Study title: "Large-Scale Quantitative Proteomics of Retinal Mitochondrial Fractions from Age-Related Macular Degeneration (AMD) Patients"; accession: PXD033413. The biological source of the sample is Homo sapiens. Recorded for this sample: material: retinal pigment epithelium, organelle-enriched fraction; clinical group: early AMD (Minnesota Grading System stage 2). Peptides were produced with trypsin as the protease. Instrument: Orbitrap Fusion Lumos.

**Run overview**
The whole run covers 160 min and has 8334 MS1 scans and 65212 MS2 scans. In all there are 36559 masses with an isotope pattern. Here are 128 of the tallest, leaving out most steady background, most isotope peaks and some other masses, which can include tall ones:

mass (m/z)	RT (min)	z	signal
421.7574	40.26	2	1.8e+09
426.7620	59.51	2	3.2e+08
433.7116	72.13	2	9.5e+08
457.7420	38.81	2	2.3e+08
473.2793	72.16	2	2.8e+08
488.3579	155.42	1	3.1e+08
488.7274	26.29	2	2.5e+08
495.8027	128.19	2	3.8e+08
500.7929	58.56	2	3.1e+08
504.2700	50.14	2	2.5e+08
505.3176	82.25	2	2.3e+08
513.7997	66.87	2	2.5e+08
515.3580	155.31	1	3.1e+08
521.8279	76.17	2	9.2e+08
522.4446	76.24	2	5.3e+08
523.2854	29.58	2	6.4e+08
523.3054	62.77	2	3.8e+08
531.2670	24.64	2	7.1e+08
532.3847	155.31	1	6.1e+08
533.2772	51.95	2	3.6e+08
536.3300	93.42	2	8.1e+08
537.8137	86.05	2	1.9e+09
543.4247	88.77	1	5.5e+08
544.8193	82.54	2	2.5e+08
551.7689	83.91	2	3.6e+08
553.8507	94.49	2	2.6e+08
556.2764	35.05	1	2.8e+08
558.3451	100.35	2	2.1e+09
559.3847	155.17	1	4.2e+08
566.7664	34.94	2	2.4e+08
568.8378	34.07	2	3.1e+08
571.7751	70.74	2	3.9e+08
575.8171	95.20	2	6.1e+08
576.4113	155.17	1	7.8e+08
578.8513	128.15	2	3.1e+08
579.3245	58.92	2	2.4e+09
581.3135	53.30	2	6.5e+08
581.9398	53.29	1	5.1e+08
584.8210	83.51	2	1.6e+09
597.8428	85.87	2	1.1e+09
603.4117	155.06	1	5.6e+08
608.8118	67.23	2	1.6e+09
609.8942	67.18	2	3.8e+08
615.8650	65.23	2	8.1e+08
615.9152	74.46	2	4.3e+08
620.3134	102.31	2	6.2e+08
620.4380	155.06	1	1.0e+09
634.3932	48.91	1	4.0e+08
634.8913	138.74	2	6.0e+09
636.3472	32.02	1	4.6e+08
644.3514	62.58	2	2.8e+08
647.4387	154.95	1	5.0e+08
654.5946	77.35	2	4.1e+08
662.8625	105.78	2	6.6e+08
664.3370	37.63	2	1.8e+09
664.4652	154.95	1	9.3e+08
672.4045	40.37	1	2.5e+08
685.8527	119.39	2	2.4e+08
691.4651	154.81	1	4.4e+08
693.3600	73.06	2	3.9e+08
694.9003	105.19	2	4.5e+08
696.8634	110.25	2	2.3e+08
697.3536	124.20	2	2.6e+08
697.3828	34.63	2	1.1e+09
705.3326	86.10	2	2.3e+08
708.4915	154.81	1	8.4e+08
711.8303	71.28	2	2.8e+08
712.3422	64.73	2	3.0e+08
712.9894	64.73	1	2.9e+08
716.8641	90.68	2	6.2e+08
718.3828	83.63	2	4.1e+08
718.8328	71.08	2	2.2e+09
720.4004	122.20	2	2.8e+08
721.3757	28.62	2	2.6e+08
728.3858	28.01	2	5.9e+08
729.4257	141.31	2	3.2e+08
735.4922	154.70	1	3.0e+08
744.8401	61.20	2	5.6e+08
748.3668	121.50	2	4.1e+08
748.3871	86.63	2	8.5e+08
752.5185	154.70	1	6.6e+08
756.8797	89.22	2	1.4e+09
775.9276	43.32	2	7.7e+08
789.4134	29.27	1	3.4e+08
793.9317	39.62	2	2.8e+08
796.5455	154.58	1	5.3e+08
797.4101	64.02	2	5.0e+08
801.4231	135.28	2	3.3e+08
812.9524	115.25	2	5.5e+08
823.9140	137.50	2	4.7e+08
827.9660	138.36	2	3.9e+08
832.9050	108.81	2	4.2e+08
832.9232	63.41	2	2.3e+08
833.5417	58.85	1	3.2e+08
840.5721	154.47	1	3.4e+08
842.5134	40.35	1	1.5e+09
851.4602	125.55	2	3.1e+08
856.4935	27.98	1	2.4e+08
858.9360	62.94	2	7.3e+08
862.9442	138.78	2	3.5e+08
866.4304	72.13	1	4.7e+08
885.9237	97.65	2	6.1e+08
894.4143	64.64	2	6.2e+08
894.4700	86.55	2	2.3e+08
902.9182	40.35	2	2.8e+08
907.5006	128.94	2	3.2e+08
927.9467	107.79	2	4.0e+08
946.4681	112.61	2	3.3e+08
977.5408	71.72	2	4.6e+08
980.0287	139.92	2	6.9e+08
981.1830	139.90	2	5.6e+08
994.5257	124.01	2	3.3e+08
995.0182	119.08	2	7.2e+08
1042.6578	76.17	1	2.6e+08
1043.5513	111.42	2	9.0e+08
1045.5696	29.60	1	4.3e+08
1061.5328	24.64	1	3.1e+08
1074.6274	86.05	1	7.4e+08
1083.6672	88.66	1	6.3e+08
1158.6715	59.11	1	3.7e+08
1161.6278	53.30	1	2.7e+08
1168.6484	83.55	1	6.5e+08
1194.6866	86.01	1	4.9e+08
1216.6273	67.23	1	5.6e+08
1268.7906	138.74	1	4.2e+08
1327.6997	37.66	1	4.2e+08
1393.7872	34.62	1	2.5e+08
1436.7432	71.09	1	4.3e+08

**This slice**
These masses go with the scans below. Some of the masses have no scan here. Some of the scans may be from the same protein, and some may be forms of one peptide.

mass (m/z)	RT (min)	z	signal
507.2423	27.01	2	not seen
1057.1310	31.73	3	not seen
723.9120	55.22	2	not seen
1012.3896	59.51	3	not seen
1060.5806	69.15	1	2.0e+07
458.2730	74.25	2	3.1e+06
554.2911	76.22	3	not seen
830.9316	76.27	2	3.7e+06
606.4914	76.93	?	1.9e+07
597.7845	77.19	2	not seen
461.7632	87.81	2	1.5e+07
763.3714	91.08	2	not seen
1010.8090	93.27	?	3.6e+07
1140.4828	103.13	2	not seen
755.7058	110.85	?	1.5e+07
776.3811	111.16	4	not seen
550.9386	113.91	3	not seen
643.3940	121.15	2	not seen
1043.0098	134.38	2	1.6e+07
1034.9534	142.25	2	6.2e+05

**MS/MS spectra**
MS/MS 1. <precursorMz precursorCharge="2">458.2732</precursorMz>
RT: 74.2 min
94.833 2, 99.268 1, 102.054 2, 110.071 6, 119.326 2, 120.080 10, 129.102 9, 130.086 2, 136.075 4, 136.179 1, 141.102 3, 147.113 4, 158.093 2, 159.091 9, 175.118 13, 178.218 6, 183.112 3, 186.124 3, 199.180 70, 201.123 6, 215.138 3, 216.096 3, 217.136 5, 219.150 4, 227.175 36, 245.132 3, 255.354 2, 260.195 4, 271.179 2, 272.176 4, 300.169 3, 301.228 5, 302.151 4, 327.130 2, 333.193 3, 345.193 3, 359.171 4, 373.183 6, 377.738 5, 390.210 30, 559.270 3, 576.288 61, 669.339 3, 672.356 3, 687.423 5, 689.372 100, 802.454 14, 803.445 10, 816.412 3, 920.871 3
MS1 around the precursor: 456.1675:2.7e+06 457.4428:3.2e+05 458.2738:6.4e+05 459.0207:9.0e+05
Matched peaks: y1 175.118, y3 390.210, y4 576.288, y5 689.372, y5++ 345.193, y6 802.454, b2 227.175, y1-NH3 158.093, y3-NH3 373.183, a2 199.180, internal-SQ 216.096, internal-LW-CO 272.176, internal-LW 300.169, imm(W) 159.091
ID: LLLWSQR (99%)

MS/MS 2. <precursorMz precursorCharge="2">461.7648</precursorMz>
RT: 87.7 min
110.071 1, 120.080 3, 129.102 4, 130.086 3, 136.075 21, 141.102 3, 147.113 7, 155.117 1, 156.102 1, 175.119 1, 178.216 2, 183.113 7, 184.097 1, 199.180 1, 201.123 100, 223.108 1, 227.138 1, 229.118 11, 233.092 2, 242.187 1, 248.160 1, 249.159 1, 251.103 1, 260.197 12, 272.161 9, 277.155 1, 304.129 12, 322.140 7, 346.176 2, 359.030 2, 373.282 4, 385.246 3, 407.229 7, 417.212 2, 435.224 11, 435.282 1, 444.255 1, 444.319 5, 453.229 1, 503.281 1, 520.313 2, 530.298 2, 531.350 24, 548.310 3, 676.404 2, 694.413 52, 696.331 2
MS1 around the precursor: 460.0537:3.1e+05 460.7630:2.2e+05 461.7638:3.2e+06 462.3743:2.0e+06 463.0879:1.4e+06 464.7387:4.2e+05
Matched peaks: y1 147.113, y2 260.197, y3 373.282, y4 444.319, y5 531.350, y6 694.413, b2 229.118, y1-H2O 129.102, y1-NH3 130.086, y2-H2O 242.187, y6-H2O 676.404, a2 201.123, internal-YS-CO 223.108, internal-YS-H2O 233.092, internal-LY-CO 249.159, internal-YS 251.103, internal-SAL 272.161, internal-LY 277.155, internal-YSA-H2O 304.129, internal-YSA 322.140, internal-SALI 385.246, internal-LYSA 435.224, imm(Y) 136.075
ID: DLYSALIK (99%)

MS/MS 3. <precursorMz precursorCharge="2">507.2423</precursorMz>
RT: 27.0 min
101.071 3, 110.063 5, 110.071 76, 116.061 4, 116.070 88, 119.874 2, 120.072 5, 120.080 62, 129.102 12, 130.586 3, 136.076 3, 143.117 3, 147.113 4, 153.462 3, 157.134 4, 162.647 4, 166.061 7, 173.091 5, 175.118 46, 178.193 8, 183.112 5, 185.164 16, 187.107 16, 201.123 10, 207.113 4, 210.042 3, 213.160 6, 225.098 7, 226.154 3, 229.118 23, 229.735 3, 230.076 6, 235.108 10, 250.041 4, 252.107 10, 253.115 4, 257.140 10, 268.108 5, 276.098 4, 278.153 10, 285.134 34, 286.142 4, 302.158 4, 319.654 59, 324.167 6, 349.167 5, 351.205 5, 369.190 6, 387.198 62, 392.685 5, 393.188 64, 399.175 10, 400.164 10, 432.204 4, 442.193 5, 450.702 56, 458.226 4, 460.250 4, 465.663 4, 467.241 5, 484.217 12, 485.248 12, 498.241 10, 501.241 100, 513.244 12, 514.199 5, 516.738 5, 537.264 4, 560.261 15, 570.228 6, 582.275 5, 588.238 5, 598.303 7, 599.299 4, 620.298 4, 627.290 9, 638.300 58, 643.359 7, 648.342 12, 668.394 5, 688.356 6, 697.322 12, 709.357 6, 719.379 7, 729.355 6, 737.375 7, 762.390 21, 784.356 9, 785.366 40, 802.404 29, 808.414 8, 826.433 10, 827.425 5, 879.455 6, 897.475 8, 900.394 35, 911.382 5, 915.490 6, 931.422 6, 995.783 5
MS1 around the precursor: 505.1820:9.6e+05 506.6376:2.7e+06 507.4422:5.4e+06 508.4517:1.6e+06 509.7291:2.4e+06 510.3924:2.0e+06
Matched peaks: y1 175.118, y3 387.198, y4 501.241, y5 638.300, y5++ 319.654, y6 785.366, y6++ 393.188, y7 900.394, y7++ 450.702, b2 229.118, b4 513.244, b5 627.290, y3-H2O 369.190, y4-NH3 484.217, y7-NH3++ 442.193, a2 201.123, a4 485.248, parent-H2O++ 498.241, internal-HN 252.107, internal-FH-CO 257.140, internal-FH 285.134, internal-FHN 399.175, internal-DFH 400.164, imm(H) 110.071, imm(F) 120.080
ID: IDFHNPDR (99%)

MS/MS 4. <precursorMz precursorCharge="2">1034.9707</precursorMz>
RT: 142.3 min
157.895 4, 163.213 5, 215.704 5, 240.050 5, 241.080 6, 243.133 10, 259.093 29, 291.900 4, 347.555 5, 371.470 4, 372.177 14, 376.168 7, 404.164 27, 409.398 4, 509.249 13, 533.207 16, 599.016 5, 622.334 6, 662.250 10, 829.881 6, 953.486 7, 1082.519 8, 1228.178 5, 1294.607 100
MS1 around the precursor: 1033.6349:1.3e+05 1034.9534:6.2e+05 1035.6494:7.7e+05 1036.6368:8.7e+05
Matched peaks: y4 509.249, y5 622.334, y8 953.486, y9 1082.519, y11 1294.607, b3 404.164, b4 533.207, b5 662.250, a3 376.168, internal-EE-H2O 241.080, internal-IE 243.133, internal-EE 259.093, internal-IEE 372.177
ID: C[+39.9949]FIEEIPDETMVIGNYR (70%)

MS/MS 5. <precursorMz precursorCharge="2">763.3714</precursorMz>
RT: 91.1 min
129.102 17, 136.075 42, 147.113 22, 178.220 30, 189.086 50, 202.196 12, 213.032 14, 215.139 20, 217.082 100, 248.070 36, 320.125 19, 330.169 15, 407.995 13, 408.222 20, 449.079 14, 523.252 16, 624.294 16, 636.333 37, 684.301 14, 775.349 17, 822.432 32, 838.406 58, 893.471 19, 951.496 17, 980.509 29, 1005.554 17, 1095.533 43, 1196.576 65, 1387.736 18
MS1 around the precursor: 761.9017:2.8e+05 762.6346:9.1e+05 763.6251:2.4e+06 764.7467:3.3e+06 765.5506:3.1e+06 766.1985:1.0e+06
Matched peaks: y1 147.113, y3 408.222, y4 523.252, y5 636.333, y7 822.432, y8 893.471, y9 980.509, y10 1095.533, y11 1196.576, b2 217.082, b3 330.169, y1-H2O 129.102, a2 189.086, internal-LT 215.139
ID: SELTDSASVLDNFK (99%)

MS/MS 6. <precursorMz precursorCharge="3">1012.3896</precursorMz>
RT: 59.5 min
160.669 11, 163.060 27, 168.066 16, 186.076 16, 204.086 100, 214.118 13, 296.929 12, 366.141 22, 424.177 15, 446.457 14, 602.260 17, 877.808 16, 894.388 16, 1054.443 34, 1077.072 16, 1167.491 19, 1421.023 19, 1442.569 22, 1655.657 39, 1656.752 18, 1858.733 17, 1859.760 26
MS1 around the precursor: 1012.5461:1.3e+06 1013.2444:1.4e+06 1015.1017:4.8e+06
Matched peaks: y8 894.388, y9 1054.443, y10 1167.491, y12 1442.569, b2 214.118, b5 602.260, ox HexNAc-2H2O 168.066, ox HexNAc-H2O 186.076, ox HexNAc 204.086, ox HexHexNAc 366.141, Y0 1655.657, Y1 1858.733
ID: N[+1378.4757]VC[+57.0215]DIC[+57.0215]TDDLMGSR with an M+1 precursor (90%)

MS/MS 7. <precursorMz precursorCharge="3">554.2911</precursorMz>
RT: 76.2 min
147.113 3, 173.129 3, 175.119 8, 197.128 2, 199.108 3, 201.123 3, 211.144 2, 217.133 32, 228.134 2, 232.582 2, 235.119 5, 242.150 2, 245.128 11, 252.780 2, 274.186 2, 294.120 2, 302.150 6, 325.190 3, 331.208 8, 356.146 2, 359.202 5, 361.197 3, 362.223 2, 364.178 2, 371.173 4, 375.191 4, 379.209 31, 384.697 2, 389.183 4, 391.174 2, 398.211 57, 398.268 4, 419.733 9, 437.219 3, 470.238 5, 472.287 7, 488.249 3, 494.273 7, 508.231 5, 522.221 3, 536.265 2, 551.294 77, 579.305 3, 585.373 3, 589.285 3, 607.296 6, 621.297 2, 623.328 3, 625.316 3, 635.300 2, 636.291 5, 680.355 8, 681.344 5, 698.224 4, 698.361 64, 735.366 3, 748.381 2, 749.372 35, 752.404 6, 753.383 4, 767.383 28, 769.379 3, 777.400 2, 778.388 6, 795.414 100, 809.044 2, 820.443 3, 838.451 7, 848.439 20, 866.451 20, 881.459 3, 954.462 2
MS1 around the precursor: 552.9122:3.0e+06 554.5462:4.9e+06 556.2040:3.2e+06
Matched peaks: y1 175.119, y2 274.186, y3 331.208, y4 494.273, y5 551.294, y6 698.361, y7 795.414, y7++ 398.211, b2 242.150, b3 379.209, b5 623.328, b6 680.355, b7 767.383, b8 866.451, y7-NH3 778.388, b3-H2O 361.197, b7-H2O 749.372, b7-H2O++ 375.191, b8-H2O 848.439, b14-NH3++ 735.366, a8 838.451, internal-VP 197.128, internal-PF-CO 217.133, internal-HP 235.119, internal-PF 245.128, internal-PFG 302.150, internal-PFGS 389.183, internal-PFGSV 488.249
ID: IQHPFGSVPFGYGVR (99%)

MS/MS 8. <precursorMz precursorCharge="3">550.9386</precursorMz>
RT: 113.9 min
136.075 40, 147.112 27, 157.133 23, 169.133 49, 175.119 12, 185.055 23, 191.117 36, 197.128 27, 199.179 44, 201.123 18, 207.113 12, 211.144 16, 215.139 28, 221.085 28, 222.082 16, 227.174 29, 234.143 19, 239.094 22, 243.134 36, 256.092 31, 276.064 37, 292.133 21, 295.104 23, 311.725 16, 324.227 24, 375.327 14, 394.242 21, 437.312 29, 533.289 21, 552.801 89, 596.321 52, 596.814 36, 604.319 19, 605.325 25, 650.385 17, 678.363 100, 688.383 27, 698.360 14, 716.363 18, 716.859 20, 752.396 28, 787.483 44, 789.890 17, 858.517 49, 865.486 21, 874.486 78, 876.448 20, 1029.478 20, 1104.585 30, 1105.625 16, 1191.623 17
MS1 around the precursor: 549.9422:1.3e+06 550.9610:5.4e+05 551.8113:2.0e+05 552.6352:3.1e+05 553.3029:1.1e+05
Matched peaks: y1 147.112, y5 650.385, y9 1104.585, y9++ 552.801, y10 1191.623, y10++ 596.321, y12++ 688.383, b2 276.064, y7-H2O 874.486
ID: DC[+57.0215]ALSPDELKDLFK (90%)

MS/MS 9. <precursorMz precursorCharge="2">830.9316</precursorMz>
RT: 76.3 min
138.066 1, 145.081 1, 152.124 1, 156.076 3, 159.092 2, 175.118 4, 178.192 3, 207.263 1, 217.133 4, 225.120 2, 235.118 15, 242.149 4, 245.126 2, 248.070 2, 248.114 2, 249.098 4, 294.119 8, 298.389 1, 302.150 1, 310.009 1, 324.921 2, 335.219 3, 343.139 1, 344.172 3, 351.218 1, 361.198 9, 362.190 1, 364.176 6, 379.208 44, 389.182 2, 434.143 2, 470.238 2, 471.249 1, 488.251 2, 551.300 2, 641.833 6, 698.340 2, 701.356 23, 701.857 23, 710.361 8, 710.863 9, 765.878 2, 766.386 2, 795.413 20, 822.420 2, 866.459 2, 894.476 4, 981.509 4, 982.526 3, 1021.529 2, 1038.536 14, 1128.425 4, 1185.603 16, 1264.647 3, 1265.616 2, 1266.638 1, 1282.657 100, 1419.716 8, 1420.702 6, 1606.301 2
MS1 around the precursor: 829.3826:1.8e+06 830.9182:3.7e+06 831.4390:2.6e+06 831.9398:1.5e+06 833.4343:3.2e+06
The same neutral mass as scan 7, in a different charge state and at about the same time. Shared peaks include that scan's b2, b3, y1 and y7.
Matched peaks: y1 175.118, y7 795.413, y8 894.476, y9 981.509, y10 1038.536, y11 1185.603, y12 1282.657, y12++ 641.833, y13 1419.716, y13++ 710.361, b2 242.149, b3 379.208, y12-H2O 1264.647, y13-H2O++ 701.356, y14-NH3++ 765.878, b2-NH3 225.120, b3-H2O 361.198, parent-NH3++ 822.420, internal-PF-CO 217.133, internal-HP 235.118, internal-PF 245.126, internal-PFG 302.150, internal-PFGS 389.182, internal-PFGSV 488.251, y13-H2O++ isotope 701.857, y13++ isotope 710.863, y14-NH3++ isotope 766.386
ID: IQHPFGSVPFGYGVR (99%)

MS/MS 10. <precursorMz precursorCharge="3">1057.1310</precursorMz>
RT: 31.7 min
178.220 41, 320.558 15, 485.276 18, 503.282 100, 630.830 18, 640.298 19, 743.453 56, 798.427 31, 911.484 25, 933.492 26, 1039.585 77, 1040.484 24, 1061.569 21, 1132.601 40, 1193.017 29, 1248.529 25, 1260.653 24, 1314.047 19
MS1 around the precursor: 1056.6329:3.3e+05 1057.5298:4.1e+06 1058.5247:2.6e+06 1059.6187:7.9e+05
Matched peaks: y5 503.282, y9 933.492, y10 1061.569, y11 1132.601, y13 1260.653, y13++ 630.830, y5-H2O 485.276, b8-H2O 640.298
ID: GTGSGGQLQDLDC[+57.0215]SSSDDEGAAQNSTKPSATK (60%)

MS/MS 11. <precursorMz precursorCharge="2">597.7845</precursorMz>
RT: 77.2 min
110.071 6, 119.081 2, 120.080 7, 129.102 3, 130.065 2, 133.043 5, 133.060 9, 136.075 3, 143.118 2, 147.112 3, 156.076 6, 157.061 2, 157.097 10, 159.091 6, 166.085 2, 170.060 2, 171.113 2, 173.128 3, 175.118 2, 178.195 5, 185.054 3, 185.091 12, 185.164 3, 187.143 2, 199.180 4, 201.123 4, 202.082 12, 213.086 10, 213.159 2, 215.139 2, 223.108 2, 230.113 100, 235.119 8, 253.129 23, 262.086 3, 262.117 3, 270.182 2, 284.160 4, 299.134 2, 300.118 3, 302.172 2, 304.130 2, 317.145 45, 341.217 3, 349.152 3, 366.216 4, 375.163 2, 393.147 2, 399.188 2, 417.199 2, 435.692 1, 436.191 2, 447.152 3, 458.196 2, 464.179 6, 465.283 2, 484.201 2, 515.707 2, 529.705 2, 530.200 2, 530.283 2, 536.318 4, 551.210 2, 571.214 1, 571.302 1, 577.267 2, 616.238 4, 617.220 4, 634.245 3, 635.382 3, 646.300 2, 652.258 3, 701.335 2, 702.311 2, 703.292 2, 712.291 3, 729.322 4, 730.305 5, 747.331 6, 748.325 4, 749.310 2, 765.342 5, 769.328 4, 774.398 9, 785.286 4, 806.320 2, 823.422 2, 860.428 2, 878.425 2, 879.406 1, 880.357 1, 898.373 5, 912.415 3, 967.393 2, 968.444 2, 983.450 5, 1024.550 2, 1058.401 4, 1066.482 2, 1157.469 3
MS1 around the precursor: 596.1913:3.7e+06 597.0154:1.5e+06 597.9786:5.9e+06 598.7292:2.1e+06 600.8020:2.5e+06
Matched peaks: y1 133.060, y2 230.113, y3 317.145, b2 202.082, b3 349.152, b4 464.179, b5 551.210, b6 652.258, b7 765.342, b8 878.425, y2-NH3 213.086, y3-H2O 299.134, y3-NH3 300.118, b2-NH3 185.054, b4-NH3 447.152, b6-H2O 634.245, b7-H2O 747.331, internal-SP-CO 157.097, internal-IS-CO 173.128, internal-SP 185.091, internal-TL-CO 187.143, internal-IS 201.123, internal-TL 215.139, internal-NF 262.117, internal-STL-H2O 284.160, internal-STL 302.172, internal-DSTL 417.199, imm(F) 120.080
ID: SNFDSTLISPN (99%)

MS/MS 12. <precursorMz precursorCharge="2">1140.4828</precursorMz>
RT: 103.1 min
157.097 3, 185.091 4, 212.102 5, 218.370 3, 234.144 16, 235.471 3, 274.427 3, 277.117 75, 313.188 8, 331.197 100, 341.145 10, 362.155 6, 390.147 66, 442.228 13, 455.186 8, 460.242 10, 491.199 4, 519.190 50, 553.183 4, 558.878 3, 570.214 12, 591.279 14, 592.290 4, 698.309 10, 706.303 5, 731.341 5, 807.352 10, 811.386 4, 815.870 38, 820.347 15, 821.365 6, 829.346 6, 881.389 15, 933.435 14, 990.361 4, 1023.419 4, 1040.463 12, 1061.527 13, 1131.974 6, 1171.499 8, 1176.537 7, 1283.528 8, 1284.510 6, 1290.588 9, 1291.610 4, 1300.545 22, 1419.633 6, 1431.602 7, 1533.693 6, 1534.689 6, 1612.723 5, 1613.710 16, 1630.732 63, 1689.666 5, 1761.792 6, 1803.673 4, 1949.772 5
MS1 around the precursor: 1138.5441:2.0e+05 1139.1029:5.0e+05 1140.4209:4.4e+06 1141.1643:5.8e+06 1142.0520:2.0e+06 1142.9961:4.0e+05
Matched peaks: y2 234.144, y3 331.197, y4 460.242, y5 591.279, y6 706.303, y7 820.347, y8 933.435, y9 1061.527, y10 1176.537, y11 1290.588, y12 1419.633, y13 1533.693, y14 1630.732, y14++ 815.870, y15 1761.792, y15++ 881.389, b3 390.147, b4 519.190, b8 990.361, b14 1689.666, b16 1949.772, y3-H2O 313.188, y4-H2O 442.228, y14-H2O 1612.723, y14-NH3 1613.710, y14-NH3++ 807.352, b15-NH3 1803.673, a3 362.155, parent-NH3++ 1131.974, internal-PS-CO 157.097, internal-PS 185.091, internal-PN 212.102, internal-FE 277.117, internal-PNE 341.145, internal-PNEN 455.186, internal-PNEND 570.214, internal-PNENDK 698.309, y13 isotope 1534.689
ID: C[+39.9949]VFEMPNENDKLNDMEPSK (70%)

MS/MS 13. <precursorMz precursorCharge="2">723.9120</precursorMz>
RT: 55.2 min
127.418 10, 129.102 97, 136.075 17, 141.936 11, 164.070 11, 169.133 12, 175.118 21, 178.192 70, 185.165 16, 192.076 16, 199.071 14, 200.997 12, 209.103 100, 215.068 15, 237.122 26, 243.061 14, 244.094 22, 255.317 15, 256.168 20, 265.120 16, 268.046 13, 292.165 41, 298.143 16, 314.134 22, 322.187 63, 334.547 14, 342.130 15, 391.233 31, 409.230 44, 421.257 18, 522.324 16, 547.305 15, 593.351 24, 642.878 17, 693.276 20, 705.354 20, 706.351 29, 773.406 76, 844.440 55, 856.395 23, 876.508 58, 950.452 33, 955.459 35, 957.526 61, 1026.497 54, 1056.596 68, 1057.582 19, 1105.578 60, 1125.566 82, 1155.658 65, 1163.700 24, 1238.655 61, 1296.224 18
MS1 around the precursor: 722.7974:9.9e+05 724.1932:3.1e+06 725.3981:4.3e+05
Matched peaks: y5 547.305, y7 773.406, y8 844.440, y9 957.526, y10 1056.596, y11 1155.658, b2 292.165, b3 391.233, y1-H2O 129.102, imm(Y) 136.075
ID: YKVVLAPETGELK (99%)
Likely co-fragmented peptide: AHLVAVFNEYQR [z=2] - y1 175.118, b2 209.103, b3 322.187, b4 421.257, y6 856.395, y7 955.459, y8 1026.497, y9 1125.566, y10 1238.655

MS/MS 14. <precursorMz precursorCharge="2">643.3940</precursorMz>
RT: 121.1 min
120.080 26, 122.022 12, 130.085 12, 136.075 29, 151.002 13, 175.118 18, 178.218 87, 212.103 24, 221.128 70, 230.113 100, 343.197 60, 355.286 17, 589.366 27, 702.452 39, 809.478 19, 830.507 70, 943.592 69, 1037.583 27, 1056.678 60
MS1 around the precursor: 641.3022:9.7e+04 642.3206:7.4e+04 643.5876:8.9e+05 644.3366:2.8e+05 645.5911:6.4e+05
Matched peaks: y1 175.118, y5 589.366, y6 702.452, y7 830.507, y8 943.592, y9 1056.678, b2 230.113, b3 343.197, b2-H2O 212.103
ID: TQLIQLSTLLR (99%)

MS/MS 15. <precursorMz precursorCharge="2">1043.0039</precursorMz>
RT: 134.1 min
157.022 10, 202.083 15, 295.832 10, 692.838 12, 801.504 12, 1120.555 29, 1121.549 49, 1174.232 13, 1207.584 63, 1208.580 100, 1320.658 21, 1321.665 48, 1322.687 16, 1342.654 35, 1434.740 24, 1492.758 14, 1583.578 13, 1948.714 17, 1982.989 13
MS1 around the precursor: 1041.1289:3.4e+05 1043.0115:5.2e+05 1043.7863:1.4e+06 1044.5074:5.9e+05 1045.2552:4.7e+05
Relative to scan 11, this peptide measures about 890.44 Da heavier. Recurring here: scan 11's b2. Moved by the same mass: that scan's y2 to 1120.555 (y9 here), y3 to 1207.584 (y10 here).
Matched peaks: y9 1120.555, y10 1207.584, y11 1320.658, b2 202.083
ID: SNFDSTLISPNSVFSQWR (60%)

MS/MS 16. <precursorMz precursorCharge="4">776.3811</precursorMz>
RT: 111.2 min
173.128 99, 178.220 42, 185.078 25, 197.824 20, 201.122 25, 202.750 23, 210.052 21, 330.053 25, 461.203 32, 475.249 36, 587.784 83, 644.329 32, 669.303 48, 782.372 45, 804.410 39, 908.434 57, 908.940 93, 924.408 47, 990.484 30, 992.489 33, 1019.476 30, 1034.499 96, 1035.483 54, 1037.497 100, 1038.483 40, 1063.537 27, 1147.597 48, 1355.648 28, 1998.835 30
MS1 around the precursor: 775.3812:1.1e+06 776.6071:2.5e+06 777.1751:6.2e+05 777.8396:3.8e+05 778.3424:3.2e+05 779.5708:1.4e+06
Matched peaks: y4 475.249, y7 804.410, y9 1034.499, y10 1147.597, y16++ 908.434, b8 924.408, b9 1037.497, b10++ 587.784, b11++ 644.329, y2-NH3 201.122, y24-H2O++ 1355.648, b9-H2O 1019.476, internal-PTFD 461.203, internal-PTFDAH 669.303, y16++ isotope 908.940
ID: KMDEYVASLHLPTFDAHLTELTDEQAK (90%)

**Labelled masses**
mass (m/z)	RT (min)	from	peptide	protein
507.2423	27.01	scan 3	IDFHNPDR	GNAZ
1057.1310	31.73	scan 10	GTGSGGQLQDLDC[+57.0215]SSSDDEGAAQNSTKPSATK (uncertain)	SRPRA, if the peptide is right
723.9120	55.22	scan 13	YKVVLAPETGELK	CYP27A1
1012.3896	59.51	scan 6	N[+1378.4757]VC[+57.0215]DIC[+57.0215]TDDLMGSR with an M+1 precursor	TYRP1
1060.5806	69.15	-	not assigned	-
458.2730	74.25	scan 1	LLLWSQR	PLEC
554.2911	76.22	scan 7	IQHPFGSVPFGYGVR	CYP27A1
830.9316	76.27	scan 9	IQHPFGSVPFGYGVR	CYP27A1
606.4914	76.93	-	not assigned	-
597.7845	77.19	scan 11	SNFDSTLISPN	TYRP1
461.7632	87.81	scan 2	DLYSALIK	ZMPSTE24
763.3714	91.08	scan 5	SELTDSASVLDNFK	STRN
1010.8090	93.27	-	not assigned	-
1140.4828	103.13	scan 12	C[+39.9949]VFEMPNENDKLNDMEPSK (uncertain)	VAPA, if the peptide is right
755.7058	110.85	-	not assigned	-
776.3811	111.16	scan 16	KMDEYVASLHLPTFDAHLTELTDEQAK	AHCYL2
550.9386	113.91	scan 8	DC[+57.0215]ALSPDELKDLFK	RHOT1
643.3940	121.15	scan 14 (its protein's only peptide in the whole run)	TQLIQLSTLLR	TBC1D15 (rests on one peptide)
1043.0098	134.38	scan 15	SNFDSTLISPNSVFSQWR (uncertain)	TYRP1, if the peptide is right
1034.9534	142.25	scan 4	C[+39.9949]FIEEIPDETMVIGNYR (uncertain)	TMED9 (or a close relative), if the peptide is right

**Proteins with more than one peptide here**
- Scans 6 and 11: 2 peptides of 5,6-dihydroxyindole-2-carboxylic acid oxidase (TYRP1, P17643). These scans cover residues 256-280 of its 537 residues. Scan 15 may belong here too.
- Scans 7, 9 and 13: 2 peptides of Sterol 26-hydroxylase, mitochondrial (CYP27A1, Q02318). These scans cover residues 460-474 and 497-509 of its 531 residues.